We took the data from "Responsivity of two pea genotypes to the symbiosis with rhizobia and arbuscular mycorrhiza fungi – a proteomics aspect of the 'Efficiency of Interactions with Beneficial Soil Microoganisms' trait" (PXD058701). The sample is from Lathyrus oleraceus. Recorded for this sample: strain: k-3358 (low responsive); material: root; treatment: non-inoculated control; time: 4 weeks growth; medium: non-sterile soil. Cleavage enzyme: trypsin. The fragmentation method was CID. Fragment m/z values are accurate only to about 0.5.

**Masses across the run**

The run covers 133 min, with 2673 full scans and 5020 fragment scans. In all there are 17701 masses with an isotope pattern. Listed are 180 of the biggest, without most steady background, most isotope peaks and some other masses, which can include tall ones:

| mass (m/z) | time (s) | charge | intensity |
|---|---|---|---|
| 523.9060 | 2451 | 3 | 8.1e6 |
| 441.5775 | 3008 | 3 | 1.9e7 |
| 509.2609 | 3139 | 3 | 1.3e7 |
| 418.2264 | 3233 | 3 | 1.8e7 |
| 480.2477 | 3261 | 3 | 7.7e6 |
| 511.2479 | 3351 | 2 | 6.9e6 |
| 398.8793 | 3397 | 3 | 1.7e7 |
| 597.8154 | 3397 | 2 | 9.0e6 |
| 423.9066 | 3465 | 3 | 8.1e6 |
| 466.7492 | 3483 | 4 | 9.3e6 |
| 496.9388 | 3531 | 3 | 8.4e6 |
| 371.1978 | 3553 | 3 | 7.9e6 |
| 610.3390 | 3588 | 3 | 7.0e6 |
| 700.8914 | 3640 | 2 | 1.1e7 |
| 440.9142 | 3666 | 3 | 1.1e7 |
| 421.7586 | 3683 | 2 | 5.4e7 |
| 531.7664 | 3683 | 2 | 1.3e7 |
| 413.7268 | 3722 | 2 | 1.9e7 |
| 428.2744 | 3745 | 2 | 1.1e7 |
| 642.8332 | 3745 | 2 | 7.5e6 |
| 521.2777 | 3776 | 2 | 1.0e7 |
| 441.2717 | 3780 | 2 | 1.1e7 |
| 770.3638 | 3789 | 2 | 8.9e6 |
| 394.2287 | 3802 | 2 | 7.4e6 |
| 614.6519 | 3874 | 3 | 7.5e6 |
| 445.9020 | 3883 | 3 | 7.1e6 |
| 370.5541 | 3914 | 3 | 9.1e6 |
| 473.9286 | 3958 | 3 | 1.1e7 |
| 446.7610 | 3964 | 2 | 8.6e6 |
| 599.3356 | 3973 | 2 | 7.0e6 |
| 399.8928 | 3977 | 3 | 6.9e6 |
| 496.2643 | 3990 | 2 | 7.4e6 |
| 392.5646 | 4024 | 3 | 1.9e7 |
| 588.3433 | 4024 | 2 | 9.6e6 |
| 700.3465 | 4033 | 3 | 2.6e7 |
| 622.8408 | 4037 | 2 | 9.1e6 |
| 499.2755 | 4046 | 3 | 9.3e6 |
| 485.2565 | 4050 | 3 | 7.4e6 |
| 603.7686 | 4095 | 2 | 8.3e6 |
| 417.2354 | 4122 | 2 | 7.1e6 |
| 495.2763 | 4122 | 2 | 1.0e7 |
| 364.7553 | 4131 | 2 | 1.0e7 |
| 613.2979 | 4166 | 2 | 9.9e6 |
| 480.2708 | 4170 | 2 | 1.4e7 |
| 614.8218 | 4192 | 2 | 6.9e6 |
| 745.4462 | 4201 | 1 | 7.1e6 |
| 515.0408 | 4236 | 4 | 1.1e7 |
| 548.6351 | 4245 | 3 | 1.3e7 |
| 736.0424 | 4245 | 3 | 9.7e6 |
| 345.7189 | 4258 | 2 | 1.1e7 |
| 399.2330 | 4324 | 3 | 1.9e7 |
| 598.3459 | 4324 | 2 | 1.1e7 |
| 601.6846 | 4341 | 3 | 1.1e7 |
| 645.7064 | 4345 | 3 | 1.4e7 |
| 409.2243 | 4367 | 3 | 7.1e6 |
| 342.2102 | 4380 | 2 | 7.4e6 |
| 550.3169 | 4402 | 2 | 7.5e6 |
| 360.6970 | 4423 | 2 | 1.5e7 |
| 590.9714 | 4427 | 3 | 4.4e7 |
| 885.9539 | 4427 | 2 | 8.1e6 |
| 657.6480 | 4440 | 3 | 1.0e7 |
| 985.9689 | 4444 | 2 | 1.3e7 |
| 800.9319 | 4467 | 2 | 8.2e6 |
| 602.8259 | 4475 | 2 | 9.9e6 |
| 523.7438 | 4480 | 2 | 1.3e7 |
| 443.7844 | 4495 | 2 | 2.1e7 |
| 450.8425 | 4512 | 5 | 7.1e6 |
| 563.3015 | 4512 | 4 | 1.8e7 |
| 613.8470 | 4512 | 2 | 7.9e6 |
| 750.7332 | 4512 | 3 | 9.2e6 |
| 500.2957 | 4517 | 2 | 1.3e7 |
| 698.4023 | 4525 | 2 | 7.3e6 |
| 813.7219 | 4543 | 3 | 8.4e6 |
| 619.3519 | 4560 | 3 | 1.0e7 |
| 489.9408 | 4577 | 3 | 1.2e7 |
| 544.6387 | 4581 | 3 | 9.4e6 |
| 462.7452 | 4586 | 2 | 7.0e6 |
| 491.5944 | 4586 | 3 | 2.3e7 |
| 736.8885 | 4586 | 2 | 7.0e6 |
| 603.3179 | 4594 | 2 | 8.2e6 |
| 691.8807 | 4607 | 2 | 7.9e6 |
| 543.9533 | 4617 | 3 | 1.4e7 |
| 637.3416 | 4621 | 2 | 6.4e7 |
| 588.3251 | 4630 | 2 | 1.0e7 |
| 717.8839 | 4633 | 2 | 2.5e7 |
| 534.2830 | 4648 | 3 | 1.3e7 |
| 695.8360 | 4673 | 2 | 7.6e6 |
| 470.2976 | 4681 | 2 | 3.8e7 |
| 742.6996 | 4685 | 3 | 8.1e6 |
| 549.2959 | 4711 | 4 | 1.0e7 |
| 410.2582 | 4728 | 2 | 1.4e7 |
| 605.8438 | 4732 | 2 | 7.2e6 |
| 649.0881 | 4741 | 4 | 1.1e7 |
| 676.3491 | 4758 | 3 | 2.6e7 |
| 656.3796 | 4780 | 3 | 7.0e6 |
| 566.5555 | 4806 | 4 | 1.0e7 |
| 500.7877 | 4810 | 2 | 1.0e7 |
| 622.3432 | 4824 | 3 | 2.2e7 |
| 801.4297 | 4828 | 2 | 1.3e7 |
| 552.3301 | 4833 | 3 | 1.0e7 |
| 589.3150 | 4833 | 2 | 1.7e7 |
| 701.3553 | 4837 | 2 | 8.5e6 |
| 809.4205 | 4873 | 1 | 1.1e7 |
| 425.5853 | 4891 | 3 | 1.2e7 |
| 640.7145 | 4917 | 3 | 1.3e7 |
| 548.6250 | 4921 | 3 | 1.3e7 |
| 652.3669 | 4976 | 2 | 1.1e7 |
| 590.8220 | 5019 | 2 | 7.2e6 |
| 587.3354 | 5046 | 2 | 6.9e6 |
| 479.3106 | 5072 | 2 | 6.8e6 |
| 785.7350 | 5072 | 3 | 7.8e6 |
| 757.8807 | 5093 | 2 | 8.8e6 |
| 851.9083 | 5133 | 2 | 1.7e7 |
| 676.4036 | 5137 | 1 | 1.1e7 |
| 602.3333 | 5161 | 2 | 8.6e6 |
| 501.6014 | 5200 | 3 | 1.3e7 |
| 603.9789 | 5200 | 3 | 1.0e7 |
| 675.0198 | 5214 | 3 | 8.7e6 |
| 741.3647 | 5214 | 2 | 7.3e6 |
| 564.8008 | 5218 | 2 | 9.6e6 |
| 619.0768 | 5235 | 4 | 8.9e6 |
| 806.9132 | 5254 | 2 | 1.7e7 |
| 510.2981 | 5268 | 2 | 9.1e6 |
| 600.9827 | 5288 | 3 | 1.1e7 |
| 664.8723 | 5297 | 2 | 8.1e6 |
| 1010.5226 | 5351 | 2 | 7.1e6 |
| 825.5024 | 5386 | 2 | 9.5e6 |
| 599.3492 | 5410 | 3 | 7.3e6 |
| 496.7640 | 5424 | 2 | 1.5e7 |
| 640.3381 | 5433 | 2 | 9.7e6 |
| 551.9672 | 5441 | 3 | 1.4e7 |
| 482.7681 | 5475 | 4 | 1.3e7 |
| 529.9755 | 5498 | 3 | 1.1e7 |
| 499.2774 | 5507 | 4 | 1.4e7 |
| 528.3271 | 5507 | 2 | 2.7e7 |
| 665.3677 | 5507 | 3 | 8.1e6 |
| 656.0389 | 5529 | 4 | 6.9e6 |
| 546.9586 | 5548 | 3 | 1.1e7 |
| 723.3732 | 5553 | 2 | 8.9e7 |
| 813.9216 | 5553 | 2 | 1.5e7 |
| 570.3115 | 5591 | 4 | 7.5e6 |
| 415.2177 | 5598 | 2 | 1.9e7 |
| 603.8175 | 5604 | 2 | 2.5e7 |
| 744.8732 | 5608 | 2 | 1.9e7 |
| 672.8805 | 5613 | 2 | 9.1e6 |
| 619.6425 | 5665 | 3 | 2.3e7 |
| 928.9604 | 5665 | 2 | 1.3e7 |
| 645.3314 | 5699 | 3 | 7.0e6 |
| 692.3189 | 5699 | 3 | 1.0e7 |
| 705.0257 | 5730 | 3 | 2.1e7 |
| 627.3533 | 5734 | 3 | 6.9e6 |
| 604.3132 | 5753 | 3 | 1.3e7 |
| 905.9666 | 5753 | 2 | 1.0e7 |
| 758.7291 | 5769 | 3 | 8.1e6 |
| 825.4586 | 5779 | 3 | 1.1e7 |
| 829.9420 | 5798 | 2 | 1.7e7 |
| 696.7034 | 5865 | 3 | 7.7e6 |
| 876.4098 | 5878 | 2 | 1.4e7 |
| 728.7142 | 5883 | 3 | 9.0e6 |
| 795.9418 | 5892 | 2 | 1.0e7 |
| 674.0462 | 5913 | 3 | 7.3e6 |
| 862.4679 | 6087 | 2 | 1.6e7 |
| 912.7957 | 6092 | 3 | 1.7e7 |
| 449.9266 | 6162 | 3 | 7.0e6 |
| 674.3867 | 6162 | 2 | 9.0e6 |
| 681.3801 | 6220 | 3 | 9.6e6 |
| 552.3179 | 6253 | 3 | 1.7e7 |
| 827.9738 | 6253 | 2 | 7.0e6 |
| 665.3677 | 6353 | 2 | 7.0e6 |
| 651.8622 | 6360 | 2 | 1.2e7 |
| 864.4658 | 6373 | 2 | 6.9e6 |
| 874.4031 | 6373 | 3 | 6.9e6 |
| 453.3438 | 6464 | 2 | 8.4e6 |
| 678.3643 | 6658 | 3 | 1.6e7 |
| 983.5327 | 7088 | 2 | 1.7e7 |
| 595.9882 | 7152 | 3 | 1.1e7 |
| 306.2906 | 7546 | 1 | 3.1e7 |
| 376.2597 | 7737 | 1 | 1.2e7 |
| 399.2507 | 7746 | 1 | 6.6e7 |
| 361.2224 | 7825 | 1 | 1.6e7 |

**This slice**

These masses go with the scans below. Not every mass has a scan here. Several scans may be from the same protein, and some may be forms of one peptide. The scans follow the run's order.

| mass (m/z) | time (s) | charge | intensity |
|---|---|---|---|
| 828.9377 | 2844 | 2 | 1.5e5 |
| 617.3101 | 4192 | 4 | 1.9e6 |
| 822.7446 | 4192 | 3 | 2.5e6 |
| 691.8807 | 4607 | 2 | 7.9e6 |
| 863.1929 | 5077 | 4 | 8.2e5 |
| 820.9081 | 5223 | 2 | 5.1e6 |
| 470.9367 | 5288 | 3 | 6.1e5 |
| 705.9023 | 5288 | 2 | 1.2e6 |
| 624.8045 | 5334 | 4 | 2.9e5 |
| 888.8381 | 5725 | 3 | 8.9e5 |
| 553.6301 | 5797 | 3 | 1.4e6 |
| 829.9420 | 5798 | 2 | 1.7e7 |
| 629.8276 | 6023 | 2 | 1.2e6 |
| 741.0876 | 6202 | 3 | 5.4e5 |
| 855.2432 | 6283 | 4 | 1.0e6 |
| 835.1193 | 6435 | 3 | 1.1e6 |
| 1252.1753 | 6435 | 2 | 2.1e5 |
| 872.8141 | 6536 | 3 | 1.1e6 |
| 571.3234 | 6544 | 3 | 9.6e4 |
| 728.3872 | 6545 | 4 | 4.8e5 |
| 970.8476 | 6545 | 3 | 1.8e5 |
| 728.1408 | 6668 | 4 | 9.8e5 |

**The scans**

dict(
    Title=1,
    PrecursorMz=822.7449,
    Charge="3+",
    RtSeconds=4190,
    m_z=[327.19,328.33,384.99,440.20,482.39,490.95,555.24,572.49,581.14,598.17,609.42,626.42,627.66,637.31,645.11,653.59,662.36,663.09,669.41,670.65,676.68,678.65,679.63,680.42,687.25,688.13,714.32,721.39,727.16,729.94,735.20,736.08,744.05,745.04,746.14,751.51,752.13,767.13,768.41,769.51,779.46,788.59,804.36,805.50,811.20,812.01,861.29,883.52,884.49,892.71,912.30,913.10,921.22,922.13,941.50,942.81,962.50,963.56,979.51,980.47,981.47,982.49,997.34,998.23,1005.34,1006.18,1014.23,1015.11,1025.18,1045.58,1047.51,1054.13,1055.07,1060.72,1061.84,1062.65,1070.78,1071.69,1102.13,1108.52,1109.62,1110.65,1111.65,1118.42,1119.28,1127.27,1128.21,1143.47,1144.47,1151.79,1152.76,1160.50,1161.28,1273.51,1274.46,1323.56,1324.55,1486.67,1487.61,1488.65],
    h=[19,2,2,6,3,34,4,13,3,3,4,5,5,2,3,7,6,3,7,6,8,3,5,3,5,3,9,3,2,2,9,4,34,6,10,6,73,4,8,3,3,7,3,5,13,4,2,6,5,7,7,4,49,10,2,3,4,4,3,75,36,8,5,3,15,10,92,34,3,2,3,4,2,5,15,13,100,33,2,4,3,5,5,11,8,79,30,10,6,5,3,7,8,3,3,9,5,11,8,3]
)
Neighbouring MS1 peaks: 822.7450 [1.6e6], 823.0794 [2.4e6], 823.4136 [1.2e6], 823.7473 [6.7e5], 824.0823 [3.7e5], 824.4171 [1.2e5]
Matched peaks:
- y5, 555.24
- y6, 669.41
- y7, 768.41
- y9, 980.47
- y9++, 490.95
- y10, 1143.47
- y10++, 572.49
- y17++, 921.22
- y18++, 1014.23
- y19++, 1070.78
- y20++, 1127.27
- y20+++, 752.13
- b3, 327.19
- b4, 440.20
- b5, 626.42
- b10, 1108.52
- b12, 1323.56
- b12++, 662.36
- b13, 1486.67
- b13++, 744.05
- b21++, 1160.50
- y9-H2O, 962.50
- y19+++ or y13-H2O++, 714.32
- y18-H2O++ or y18-NH3++, 1005.34
- y19-H2O++ or y19-NH3++, 1061.84
- y20-H2O++ or y20-NH3++, 1118.42
- y7 isotope, 769.51
- y9 isotope, 981.47
- y10 isotope, 1144.47
- b12 isotope, 1324.55
- b13 isotope, 1487.61
First choice: NVIIWGNHSSSQYPDVNHATVK
Match confidence: 99%
Protein: Malate dehydrogenase (KIW84_063608, A0A9D5A7Y5)

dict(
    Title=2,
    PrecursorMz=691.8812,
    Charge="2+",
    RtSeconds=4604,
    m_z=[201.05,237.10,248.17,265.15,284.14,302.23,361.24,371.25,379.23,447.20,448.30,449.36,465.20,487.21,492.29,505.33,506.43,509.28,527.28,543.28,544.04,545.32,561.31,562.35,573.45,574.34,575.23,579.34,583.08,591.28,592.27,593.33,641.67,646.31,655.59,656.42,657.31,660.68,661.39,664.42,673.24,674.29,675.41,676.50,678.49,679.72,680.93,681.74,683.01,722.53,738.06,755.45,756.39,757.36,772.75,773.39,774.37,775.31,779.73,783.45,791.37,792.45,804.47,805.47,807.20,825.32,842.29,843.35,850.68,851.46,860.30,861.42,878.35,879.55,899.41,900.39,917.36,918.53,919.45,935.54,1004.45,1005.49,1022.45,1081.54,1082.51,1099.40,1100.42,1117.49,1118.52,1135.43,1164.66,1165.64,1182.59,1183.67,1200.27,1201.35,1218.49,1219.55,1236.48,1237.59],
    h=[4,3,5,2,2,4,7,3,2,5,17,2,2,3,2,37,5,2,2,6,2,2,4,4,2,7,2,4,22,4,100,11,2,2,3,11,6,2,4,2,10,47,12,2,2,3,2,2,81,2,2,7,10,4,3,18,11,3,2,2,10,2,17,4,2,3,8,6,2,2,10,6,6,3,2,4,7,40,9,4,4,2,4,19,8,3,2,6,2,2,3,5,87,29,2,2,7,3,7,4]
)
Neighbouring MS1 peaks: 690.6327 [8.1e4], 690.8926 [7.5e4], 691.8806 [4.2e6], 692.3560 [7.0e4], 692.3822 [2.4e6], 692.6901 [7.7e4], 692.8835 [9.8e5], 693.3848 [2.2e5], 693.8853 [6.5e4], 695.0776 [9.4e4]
Matched peaks:
- y2, 248.17
- y3, 361.24
- y4, 448.30
- y5, 505.33
- y6, 592.27
- y8, 804.47
- y9, 918.53
- y10, 1081.54
- y11, 1182.59
- b2, 201.05
- b3, 302.23
- b4, 465.20
- b5, 579.34
- b7, 791.37
- b8, 878.35
- b9, 935.54
- b10, 1022.45
- y6-H2O, 574.34
- y11-H2O, 1164.66
- y11-NH3, 1165.64
- y11-H2O++, 583.08
- b3-H2O, 284.14
- b4-H2O, 447.20
- b5-H2O, 561.31
- b5-NH3, 562.35
- b6-H2O, 674.29
- b7-H2O, 773.39
- b8-H2O, 860.30
- b9-H2O, 917.36
- b10-H2O, 1004.45
- b11-H2O, 1117.49
- prec-H2O++, 683.01
- y4 isotope, 449.36
- y5 isotope, 506.43
- y6 isotope, 593.33
- b6-H2O isotope, 675.41
- b7 isotope, 792.45
- y8 isotope, 805.47
- b8 isotope, 879.55
- y9 isotope, 919.45
- y10 isotope, 1082.51
- y11 isotope, 1183.67
First choice: TVTYNLVSGSLTK
Match confidence: 99%
Protein: Nodule lectin (NLEC1, Q40987)

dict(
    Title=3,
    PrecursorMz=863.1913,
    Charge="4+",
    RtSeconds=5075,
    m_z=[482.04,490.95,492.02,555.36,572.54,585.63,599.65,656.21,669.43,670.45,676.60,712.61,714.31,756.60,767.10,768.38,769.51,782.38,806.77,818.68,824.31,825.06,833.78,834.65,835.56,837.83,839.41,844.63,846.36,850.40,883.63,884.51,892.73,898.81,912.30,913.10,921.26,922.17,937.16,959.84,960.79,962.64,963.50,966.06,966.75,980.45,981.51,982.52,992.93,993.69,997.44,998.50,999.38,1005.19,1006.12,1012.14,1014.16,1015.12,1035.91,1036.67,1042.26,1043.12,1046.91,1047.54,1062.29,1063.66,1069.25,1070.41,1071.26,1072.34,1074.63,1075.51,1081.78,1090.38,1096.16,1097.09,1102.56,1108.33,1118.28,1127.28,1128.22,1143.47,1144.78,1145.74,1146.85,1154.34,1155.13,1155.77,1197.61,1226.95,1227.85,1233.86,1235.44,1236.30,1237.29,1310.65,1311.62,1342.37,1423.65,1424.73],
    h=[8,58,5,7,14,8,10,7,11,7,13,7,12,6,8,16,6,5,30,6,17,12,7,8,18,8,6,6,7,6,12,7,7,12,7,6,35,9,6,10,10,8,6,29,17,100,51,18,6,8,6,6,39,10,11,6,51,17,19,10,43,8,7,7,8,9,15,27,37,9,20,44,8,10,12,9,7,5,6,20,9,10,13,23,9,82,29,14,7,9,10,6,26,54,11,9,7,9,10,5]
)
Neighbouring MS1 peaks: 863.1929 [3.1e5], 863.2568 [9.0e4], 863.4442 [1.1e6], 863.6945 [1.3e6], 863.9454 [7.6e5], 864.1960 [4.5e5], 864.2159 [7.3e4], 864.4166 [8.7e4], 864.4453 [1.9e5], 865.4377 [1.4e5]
Against scan 1, the neutral mass is about 983.52 Da heavier. Shared peaks include scan 1's y7, y9, y9++, y10, y10++, y17++, y18++ and y20++. Moved by the same mass, divided by the ion's charge: scan 1's b3 to 1310.65 (b12 here), b4 to 1423.65 (b13 here), b12++ to 1154.34 (b21++ here).
Matched peaks:
- y6, 669.43
- y7, 768.38
- y9, 980.45
- y9++, 490.95
- y10, 1143.47
- y10++, 572.54
- y15++, 835.56
- y17++, 921.26
- y18++, 1014.16
- y18+++, 676.60
- y20++, 1127.28
- y22++, 1233.86
- y24+++, 898.81
- y28+++, 1042.26
- b11, 1197.61
- b11++, 599.65
- b12, 1310.65
- b13, 1423.65
- b13++, 712.61
- b20++, 1090.38
- b21++, 1154.34
- b8-NH3, 839.41
- b15-H2O++, 825.06
- y8 or y16-H2O++, 883.63
- y26+++ or b26+++, 966.06
- y7 isotope, 769.51
- y9 isotope, 981.51
- b12 isotope, 1311.62
- b13 isotope, 1424.73
First choice: LNVEVSDVKNVIIWGNHSSSQYPDVNHATVK
Match confidence: 99%
Protein: Malate dehydrogenase (KIW84_063608, A0A9D5A7Y5)

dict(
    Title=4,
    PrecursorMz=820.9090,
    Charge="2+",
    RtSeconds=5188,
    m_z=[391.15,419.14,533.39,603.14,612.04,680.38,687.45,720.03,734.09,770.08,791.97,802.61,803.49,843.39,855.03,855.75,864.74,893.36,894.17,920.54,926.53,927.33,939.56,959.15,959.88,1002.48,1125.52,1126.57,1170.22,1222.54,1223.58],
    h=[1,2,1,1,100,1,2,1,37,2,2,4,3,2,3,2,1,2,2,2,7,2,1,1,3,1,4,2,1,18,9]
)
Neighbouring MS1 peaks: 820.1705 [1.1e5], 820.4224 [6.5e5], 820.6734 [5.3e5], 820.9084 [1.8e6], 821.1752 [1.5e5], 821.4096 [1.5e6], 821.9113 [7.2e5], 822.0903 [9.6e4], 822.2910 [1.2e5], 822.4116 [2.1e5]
Matched peaks:
- y10, 1125.52
- y11, 1222.54
- y11++, 612.04
- y13++, 734.09
- y10 isotope, 1126.57
- y11 isotope, 1223.58
First choice: SSPFPPGQYFTTVGR
Match confidence: 90%
Protein: Nodule lectin (NLEC1, Q40987)

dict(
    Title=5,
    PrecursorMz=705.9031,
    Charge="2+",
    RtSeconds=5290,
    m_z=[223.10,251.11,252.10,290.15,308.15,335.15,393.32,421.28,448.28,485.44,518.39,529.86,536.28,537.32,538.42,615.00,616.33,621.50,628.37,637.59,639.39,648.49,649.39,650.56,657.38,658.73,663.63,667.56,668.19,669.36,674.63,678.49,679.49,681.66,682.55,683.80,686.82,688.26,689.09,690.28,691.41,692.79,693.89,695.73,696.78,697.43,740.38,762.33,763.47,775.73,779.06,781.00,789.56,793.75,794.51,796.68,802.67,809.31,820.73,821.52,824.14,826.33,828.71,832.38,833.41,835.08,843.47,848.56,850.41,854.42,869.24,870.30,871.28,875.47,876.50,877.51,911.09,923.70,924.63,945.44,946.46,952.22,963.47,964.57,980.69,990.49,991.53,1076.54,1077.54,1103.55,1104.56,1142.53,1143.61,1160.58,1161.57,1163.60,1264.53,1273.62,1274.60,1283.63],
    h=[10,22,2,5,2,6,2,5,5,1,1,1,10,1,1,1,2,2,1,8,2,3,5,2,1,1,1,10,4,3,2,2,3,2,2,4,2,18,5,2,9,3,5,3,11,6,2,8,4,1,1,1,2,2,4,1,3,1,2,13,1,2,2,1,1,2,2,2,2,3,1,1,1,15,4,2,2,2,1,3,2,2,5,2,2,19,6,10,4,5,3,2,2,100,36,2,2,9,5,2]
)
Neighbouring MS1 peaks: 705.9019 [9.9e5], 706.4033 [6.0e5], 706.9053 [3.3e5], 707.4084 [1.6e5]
Matched peaks:
- y3, 335.15
- y4, 448.28
- y7, 762.33
- y8, 875.47
- y9, 990.49
- y10, 1103.55
- y11, 1160.58
- y12, 1273.62
- y12++, 637.59
- b2, 251.11
- b4, 421.28
- b5, 536.28
- b6, 649.39
- b8, 850.41
- b9, 963.47
- b10, 1076.54
- b11, 1163.60
- y11-H2O, 1142.53
- b3-H2O, 290.15
- b9-H2O, 945.44
- a2, 223.10
- a4, 393.32
- prec-H2O++, 696.78
- b5 isotope, 537.32
- b6 isotope, 650.56
- y8 isotope, 876.50
- b9 isotope, 964.57
- y9 isotope, 991.53
- b10 isotope, 1077.54
- y10 isotope, 1104.56
- y11 isotope, 1161.57
- y12 isotope, 1274.60
First choice: HIGIDINSIISTK
Match confidence: 99%
Protein: Nodule lectin (NLEC1, Q40987) (or a close relative)

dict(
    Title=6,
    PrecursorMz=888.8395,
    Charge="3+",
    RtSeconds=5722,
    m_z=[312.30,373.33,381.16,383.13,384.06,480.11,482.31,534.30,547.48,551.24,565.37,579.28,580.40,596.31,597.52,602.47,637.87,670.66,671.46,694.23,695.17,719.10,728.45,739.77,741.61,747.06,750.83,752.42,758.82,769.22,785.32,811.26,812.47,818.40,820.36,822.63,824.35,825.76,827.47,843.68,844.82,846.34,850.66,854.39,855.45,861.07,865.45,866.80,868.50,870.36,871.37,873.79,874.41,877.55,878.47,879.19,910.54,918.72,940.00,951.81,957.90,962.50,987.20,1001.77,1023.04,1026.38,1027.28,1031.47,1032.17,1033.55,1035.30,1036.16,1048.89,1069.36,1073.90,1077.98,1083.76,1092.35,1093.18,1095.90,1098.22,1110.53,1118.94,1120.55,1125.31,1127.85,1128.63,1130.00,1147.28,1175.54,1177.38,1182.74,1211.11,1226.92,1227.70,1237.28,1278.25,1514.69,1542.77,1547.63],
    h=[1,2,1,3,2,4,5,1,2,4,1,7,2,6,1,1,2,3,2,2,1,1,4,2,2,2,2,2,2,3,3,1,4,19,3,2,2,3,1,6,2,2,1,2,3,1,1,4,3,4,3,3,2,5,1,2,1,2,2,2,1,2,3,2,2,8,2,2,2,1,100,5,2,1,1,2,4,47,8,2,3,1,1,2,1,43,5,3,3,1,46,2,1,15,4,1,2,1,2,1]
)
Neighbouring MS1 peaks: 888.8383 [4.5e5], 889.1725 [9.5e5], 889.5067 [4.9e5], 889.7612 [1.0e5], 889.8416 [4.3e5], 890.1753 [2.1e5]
Matched peaks:
- y3, 373.33
- y15++, 843.68
- y19++, 1035.30
- y20++, 1092.35
- y21++, 1127.85
- y22++, 1177.38
- y23++, 1226.92
- y23+++, 818.40
- b5, 482.31
- b6, 596.31
- b6-NH3, 579.28
- b6-NH3 isotope, 580.40
First choice: VLVVANPANTNALILKEYAPSIPEK
Match confidence: 99%
Protein: Malate dehydrogenase (KIW84_063608, A0A9D5A7Y5)

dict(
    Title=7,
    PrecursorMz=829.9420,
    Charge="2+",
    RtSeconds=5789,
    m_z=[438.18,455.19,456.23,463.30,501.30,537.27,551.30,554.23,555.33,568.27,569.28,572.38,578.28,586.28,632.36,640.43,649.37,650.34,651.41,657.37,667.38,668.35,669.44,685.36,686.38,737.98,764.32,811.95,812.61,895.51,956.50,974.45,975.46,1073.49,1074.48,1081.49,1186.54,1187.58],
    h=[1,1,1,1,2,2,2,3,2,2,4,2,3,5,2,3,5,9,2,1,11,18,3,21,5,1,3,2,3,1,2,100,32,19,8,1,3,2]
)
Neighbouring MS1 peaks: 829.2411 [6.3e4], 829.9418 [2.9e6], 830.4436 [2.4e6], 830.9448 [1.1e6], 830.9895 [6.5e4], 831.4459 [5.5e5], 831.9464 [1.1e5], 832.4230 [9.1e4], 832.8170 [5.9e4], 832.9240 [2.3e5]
Matched peaks:
- y6, 578.28
- y7, 764.32
- y9, 974.45
- y10, 1073.49
- y10++, 537.27
- y11, 1186.54
- b6, 586.28
- b7, 685.36
- b9, 895.51
- b6-H2O, 568.27
- b6-NH3, 569.28
- b7-H2O, 667.38
- b7-NH3, 668.35
- b7-NH3 isotope, 669.44
- b7 isotope, 686.38
- y9 isotope, 975.46
- y10 isotope, 1074.48
- y11 isotope, 1187.58
First choice: ALSSNLVPLWDSATGK
Match confidence: 90%
Protein: Nodule lectin (NLEC1, Q40987)

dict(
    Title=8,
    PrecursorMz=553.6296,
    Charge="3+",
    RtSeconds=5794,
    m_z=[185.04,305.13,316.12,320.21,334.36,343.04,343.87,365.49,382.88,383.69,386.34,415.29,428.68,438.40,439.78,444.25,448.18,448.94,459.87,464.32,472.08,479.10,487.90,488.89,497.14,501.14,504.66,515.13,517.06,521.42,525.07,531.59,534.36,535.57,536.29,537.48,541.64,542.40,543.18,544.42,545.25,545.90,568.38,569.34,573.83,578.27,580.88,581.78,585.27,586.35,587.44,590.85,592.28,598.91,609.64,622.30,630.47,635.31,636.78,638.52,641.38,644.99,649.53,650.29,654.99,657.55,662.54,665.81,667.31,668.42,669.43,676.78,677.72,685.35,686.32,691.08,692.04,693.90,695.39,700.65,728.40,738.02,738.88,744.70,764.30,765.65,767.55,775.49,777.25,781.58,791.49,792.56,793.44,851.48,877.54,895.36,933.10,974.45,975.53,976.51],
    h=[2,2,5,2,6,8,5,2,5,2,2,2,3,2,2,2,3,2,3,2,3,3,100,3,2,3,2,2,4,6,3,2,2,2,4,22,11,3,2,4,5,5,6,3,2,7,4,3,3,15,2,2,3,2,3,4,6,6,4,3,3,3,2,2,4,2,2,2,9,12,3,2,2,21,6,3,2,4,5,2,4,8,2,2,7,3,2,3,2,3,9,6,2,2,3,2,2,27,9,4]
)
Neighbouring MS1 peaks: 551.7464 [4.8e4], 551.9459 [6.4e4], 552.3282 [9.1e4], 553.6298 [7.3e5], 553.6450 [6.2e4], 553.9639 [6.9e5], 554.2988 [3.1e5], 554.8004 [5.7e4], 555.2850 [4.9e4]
Same neutral mass as scan 7, at another charge and at about the same time. Shared peaks include that scan's b6, b7, y6, y7, y9 and y10++.
Matched peaks:
- y6, 578.27
- y7, 764.30
- y9, 974.45
- y9++, 487.90
- y10++, 537.48
- b6, 586.35
- b7, 685.35
- b10++, 541.64
- b7-H2O, 667.31
- b7-NH3, 668.42
- b6 isotope, 587.44
- b7-NH3 isotope, 669.43
- b7 isotope, 686.32
- y9 isotope, 975.53
First choice: ALSSNLVPLWDSATGK
Match confidence: 99%
Protein: Nodule lectin (NLEC1, Q40987)

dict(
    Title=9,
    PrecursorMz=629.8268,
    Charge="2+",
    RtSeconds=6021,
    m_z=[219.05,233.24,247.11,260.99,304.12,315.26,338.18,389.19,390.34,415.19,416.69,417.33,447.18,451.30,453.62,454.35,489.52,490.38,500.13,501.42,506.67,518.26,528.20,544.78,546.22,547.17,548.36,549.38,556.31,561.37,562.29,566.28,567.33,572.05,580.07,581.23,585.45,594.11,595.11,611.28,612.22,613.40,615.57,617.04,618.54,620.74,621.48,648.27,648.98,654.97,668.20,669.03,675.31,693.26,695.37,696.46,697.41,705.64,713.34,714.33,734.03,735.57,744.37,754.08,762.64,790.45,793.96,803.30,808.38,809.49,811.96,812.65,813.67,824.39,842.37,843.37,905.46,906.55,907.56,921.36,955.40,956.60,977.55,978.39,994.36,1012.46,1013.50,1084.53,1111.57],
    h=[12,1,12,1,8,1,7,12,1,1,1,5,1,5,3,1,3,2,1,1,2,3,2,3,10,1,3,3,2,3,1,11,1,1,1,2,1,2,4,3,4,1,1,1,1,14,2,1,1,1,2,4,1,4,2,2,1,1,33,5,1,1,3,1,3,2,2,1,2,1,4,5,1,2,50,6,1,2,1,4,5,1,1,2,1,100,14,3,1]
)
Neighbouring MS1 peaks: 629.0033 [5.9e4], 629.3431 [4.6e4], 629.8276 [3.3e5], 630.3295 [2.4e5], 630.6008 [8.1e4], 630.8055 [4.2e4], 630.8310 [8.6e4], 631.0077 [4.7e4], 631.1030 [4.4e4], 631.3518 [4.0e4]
Matched peaks:
- y2, 338.18
- y3, 451.30
- y4, 566.28
- y5, 713.34
- y6, 842.37
- y7, 955.40
- y8, 1012.46
- y9++, 556.31
- b2, 247.11
- b3, 304.12
- b4, 417.33
- b5, 546.22
- b6, 693.26
- b7, 808.38
- b8, 921.36
- b9, 1084.53
- a2, 219.05
- a4, 389.19
- a5, 518.26
- prec-H2O++, 620.74
- b5 isotope, 547.17
- y4 isotope, 567.33
- y5 isotope, 714.33
- b7 isotope, 809.49
- y6 isotope, 843.37
- y8 isotope, 1013.50
First choice: FVGLEFDLYR
Match confidence: 99%
Protein: Nodule lectin (NLEC1, Q40987)

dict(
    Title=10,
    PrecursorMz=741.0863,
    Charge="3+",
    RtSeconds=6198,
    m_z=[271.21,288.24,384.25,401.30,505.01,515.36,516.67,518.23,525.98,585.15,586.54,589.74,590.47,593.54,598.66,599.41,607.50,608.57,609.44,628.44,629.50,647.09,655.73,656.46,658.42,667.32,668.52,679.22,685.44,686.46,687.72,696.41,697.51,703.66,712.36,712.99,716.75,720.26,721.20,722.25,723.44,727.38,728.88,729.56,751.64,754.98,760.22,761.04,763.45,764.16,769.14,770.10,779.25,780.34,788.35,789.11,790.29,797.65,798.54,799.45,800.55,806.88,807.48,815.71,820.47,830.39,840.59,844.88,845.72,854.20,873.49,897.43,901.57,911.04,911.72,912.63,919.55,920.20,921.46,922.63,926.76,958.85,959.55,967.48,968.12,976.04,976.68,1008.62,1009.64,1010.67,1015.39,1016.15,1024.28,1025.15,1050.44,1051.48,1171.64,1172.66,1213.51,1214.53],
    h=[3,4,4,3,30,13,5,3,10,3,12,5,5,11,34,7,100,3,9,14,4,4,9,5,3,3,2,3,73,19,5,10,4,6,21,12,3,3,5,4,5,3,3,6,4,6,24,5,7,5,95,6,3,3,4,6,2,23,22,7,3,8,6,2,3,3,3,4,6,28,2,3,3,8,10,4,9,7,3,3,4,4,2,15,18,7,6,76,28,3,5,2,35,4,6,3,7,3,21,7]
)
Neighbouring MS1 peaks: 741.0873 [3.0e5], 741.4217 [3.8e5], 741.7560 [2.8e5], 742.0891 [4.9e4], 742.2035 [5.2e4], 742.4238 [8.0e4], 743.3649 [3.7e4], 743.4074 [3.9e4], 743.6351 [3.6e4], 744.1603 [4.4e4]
Matched peaks:
- y2, 288.24
- y3, 401.30
- y4, 515.36
- y5, 628.44
- y6, 685.44
- y7, 798.54
- y8, 911.72
- y9, 1008.62
- y9++, 505.01
- y10, 1171.64
- y10++, 586.54
- y13++, 763.45
- y16++, 919.55
- y17++, 976.04
- b5, 609.44
- b6, 696.41
- b8, 921.46
- b9++, 525.98
- b10, 1213.51
- b10++, 607.50
- b11++, 655.73
- b12++, 712.36
- b13++, 769.14
- b14++, 797.65
- b15++, 854.20
- b18++, 1024.28
- b13-H2O++, 760.22
- b10-H2O++ or b10-NH3++, 598.66
- y5 isotope, 629.50
- y6 isotope, 686.46
- b6 isotope, 697.51
- y7 isotope, 799.45
- y8 isotope, 912.63
- y9 isotope, 1009.64
- y10 isotope, 1172.66
- b10 isotope, 1214.53
First choice: NRLPQSPQEYPILGLNLLR
Match confidence: 99%
Protein: 26S proteasome non-ATPase regulatory subunit 8 A (KIW84_060552, A0A9D5A2Z4)

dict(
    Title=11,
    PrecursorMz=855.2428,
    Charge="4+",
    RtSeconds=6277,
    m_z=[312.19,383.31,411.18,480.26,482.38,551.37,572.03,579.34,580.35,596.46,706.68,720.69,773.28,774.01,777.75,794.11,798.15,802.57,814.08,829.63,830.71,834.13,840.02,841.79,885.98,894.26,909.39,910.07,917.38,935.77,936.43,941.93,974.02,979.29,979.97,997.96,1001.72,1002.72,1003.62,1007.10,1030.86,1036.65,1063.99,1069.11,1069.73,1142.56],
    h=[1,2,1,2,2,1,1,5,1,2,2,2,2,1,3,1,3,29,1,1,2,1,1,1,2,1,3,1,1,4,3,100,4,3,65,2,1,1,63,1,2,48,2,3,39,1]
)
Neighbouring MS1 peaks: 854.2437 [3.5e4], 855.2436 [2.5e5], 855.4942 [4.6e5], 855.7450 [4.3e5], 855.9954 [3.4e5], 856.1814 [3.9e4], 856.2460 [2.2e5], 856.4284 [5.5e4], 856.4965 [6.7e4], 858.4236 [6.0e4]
Matched peaks:
- y25+++, 909.39
- y26+++, 941.93
- y27+++, 979.97
- y28+++, 1003.62
- y29+++, 1036.65
- y30+++, 1069.73
- b5, 482.38
- b6, 596.46
- b6-NH3, 579.34
- b6-NH3 isotope, 580.35
First choice: VLVVANPANTNALILKEFAPSIPEKNITALTR
Match confidence: 90%
Protein: a variant or close relative of Malate dehydrogenase (KIW84_063608, A0A9D5A7Y5)

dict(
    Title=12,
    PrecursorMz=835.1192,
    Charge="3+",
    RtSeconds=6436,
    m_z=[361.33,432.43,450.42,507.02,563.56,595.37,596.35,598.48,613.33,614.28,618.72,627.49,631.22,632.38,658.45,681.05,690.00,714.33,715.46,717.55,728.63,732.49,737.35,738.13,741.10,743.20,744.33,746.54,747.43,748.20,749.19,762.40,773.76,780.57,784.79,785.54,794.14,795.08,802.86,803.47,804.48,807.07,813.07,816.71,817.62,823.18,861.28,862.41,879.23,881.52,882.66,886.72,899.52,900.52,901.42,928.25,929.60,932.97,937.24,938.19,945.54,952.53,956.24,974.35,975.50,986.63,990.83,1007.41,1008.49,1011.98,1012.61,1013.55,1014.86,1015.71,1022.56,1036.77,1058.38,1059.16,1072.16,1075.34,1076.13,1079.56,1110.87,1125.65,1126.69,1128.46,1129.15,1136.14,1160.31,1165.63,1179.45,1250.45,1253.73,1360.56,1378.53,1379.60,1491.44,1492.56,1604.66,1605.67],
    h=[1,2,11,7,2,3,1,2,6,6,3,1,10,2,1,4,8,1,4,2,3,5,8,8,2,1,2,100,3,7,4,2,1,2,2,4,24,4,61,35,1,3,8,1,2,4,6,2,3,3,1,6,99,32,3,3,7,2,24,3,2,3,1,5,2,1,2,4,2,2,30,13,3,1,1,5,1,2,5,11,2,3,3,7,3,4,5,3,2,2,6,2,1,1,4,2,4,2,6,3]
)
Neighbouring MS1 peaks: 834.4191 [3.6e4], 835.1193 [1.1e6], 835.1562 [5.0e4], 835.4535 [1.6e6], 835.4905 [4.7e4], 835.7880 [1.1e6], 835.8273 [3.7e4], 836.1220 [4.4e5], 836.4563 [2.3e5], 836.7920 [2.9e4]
Matched peaks:
- y7, 715.46
- y9, 899.52
- y9++, 450.42
- y10, 1012.61
- y11, 1125.65
- y12, 1253.73
- y16++, 813.07
- y18++, 937.24
- b7, 631.22
- b9, 879.23
- b10, 1007.41
- b12, 1179.45
- b14, 1378.53
- b15++, 746.54
- b16, 1604.66
- b16++, 802.86
- b22++, 1072.16
- y9-H2O, 881.52
- b7-H2O, 613.33
- b9-H2O, 861.28
- b15-H2O++, 737.35
- b16-H2O++, 794.14
- b7 isotope, 632.38
- y9-H2O isotope, 882.66
- y9 isotope, 900.52
- b10 isotope, 1008.49
- y10 isotope, 1013.55
- y11 isotope, 1126.69
- b14 isotope, 1379.60
- b16 isotope, 1605.67
First choice: TTANSGVTFQGDAQILPSGLIALTK
Match confidence: 99%
Protein: Nodule lectin (NLEC1, Q40987)

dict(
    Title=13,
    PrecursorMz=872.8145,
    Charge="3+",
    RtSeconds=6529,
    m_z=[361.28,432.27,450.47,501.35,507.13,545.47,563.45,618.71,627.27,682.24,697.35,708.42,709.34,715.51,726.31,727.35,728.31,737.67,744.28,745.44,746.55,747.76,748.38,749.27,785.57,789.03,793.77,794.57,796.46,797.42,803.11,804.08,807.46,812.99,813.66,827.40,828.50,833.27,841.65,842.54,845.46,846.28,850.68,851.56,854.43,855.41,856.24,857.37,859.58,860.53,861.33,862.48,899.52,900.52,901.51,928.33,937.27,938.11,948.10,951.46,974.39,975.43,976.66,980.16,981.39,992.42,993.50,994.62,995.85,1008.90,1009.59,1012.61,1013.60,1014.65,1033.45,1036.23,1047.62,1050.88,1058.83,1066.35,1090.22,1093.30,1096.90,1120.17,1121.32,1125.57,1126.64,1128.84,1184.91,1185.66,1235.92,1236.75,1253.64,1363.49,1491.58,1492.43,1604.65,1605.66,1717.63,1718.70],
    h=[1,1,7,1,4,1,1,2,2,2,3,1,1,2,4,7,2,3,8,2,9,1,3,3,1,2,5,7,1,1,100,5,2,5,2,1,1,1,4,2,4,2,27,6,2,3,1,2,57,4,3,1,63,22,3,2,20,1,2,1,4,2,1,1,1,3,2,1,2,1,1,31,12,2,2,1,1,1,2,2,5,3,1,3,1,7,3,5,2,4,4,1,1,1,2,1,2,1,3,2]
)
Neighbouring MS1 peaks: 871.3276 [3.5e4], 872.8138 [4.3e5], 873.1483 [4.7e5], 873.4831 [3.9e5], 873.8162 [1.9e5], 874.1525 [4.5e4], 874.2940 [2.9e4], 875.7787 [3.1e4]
Compared with scan 12, this peptide measures about 113.09 Da heavier. Shared peaks include scan 12's y7, y9, y9++, y10, y11, y16++ and y18++. Moved by the same mass, divided by the ion's charge: scan 12's b7 to 744.28 (b8 here), b9 to 992.42 (b10 here), b15++ to 803.11 (b16++ here), b16++ to 859.58 (b17++ here), b22++ to 1128.84 (b23++ here).
Matched peaks:
- y7, 715.51
- y9, 899.52
- y9++, 450.47
- y10, 1012.61
- y11, 1125.57
- y16++, 812.99
- y18++, 937.27
- b8, 744.28
- b9, 845.46
- b10, 992.42
- b14++, 682.24
- b15++, 746.55
- b16++, 803.11
- b17++, 859.58
- b22++, 1093.30
- b23++, 1128.84
- y7-H2O, 697.35
- b8-H2O, 726.31
- b8-NH3, 727.35
- b10-H2O, 974.39
- b17-H2O++, 850.68
- b8-NH3 isotope, 728.31
- b8 isotope, 745.44
- b9 isotope, 846.28
- y9 isotope, 900.52
- b10 isotope, 993.50
- y10 isotope, 1013.60
- y11 isotope, 1126.64
First choice: LTTANSGVTFQGDAQILPSGLIALTK
Match confidence: 99%
Protein: Nodule lectin (NLEC1, Q40987)

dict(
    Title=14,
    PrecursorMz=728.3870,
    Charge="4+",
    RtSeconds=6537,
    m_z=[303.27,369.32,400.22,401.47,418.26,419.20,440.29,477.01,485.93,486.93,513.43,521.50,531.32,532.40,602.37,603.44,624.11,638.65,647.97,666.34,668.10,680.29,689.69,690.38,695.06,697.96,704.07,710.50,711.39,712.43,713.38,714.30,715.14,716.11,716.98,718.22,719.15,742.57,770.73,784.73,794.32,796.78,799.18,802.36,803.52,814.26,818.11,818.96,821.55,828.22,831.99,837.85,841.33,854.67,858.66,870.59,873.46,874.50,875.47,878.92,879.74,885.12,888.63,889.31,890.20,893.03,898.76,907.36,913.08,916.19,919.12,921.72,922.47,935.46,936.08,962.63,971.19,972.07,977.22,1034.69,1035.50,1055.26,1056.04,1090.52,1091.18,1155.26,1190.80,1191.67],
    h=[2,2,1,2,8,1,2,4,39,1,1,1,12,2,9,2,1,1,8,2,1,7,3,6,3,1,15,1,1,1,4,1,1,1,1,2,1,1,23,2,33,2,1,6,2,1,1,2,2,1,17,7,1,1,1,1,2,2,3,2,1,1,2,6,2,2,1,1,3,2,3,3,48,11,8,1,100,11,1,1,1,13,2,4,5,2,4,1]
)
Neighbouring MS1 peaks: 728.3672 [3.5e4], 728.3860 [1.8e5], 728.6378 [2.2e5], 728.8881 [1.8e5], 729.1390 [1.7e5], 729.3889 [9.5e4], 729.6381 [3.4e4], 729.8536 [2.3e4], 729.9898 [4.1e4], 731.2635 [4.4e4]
Matched peaks:
- y4, 418.26
- y5, 531.32
- y6, 602.37
- y8, 802.36
- y10++, 485.93
- b9, 935.46
- b18++, 971.19
- b20++, 1055.26
- b20+++, 704.07
- b21++, 1090.52
- b22++, 1155.26
- b22+++, 770.73
- b23++, 1190.80
- b23+++, 794.32
- b27+++, 922.47
- y7-H2O, 713.38
- y4 isotope, 419.20
- y5 isotope, 532.40
- y6 isotope, 603.44
- y7-H2O isotope, 714.30
- y8 isotope, 803.52
First choice: GVMLGPDQHVILHMLDIAPAAEALN(deam)GVK
Match confidence: 95%
Protein: Malate dehydrogenase (KIW84_063608, A0A9D5A7Y5)

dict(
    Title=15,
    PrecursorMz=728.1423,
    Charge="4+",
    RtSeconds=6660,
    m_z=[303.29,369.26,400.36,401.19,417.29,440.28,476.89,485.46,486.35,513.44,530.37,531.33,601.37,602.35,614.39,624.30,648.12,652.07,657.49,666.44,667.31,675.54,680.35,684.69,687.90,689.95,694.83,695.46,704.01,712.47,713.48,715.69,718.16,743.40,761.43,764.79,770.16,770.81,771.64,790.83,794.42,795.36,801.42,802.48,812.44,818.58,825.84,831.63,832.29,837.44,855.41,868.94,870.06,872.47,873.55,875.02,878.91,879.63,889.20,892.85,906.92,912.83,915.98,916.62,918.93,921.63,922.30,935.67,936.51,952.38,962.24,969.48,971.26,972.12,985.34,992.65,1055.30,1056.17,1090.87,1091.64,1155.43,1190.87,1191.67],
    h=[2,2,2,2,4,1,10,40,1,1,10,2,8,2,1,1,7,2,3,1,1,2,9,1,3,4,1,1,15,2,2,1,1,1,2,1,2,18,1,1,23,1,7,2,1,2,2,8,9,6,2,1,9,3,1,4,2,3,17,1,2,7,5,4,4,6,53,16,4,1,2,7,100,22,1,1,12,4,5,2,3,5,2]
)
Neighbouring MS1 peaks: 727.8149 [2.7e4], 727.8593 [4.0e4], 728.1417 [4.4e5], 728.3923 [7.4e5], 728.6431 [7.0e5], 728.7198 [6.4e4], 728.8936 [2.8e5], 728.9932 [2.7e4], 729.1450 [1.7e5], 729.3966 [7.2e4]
Relative to scan 14, this peptide measures about 0.98 Da lighter. Shared peaks include scan 14's b20++, b20+++, b21++, b22+++, b23++, b23+++, b27+++ and y10++.
Matched peaks:
- y4, 417.29
- y5, 530.37
- y6, 601.37
- y8, 801.42
- y9, 872.47
- y10, 969.48
- y10++, 485.46
- b17++, 935.67
- b18++, 971.26
- b19+++, 680.35
- b20++, 1055.30
- b20+++, 704.01
- b21++, 1090.87
- b22+++, 770.81
- b23++, 1190.87
- b23+++, 794.42
- b26+++, 889.20
- b27+++, 922.30
- b16-H2O++ or b25+++, 870.06
- y5 isotope, 531.33
- y6 isotope, 602.35
- y8 isotope, 802.48
- y9 isotope, 873.55
First choice: GVMLGPDQHVILHMLDIAPAAEALNGVK
Match confidence: 99%
Protein: Malate dehydrogenase (KIW84_063608, A0A9D5A7Y5)

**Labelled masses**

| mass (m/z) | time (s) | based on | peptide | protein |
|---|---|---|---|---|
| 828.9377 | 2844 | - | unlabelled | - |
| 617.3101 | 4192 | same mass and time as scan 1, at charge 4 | NVIIWGNHSSSQYPDVNHATVK | Malate dehydrogenase (A0A9D5A7Y5) |
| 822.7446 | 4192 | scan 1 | NVIIWGNHSSSQYPDVNHATVK | Malate dehydrogenase (A0A9D5A7Y5) |
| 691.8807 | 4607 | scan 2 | TVTYNLVSGSLTK | NLEC1 |
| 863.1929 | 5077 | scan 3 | LNVEVSDVKNVIIWGNHSSSQYPDVNHATVK | Malate dehydrogenase (A0A9D5A7Y5) |
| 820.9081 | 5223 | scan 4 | SSPFPPGQYFTTVGR | NLEC1 |
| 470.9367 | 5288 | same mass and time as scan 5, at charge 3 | HIGIDINSIISTK | NLEC1 (or a close relative) |
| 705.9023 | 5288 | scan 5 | HIGIDINSIISTK | NLEC1 (or a close relative) |
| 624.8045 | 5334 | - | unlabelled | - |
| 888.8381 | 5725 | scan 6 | VLVVANPANTNALILKEYAPSIPEK | Malate dehydrogenase (A0A9D5A7Y5) |
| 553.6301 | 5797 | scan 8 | ALSSNLVPLWDSATGK | NLEC1 |
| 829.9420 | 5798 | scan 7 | ALSSNLVPLWDSATGK | NLEC1 |
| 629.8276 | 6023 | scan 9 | FVGLEFDLYR | NLEC1 |
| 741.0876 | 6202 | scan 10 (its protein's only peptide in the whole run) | NRLPQSPQEYPILGLNLLR | 26S proteasome non-ATPase regulatory subunit 8 A (A0A9D5A2Z4) (rests on one peptide) |
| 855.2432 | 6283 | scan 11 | VLVVANPANTNALILKEFAPSIPEKNITALTR | a variant or close relative of Malate dehydrogenase (A0A9D5A7Y5) |
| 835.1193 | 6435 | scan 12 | TTANSGVTFQGDAQILPSGLIALTK | NLEC1 |
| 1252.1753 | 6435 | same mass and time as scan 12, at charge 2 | TTANSGVTFQGDAQILPSGLIALTK | NLEC1 |
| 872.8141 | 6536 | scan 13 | LTTANSGVTFQGDAQILPSGLIALTK | NLEC1 |
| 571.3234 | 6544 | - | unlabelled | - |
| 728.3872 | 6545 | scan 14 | GVMLGPDQHVILHMLDIAPAAEALN(deam)GVK | Malate dehydrogenase (A0A9D5A7Y5) |
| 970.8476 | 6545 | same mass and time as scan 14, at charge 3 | GVMLGPDQHVILHMLDIAPAAEALN(deam)GVK | Malate dehydrogenase (A0A9D5A7Y5) |
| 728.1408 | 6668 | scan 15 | GVMLGPDQHVILHMLDIAPAAEALNGVK | Malate dehydrogenase (A0A9D5A7Y5) |

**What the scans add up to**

- Scans 1, 3, 6, 11, 14 and 15: 5 peptides of Malate dehydrogenase (KIW84_063608, A0A9D5A7Y5) or of its close relatives.
- Scans 2, 4, 5, 7, 8, 9, 12 and 13: 7 peptides of Nodule lectin (NLEC1, Q40987). These scans cover residues 41-97, 152-161 and 170-195 of its 270 residues. 1 of the peptides could also come from a close relative.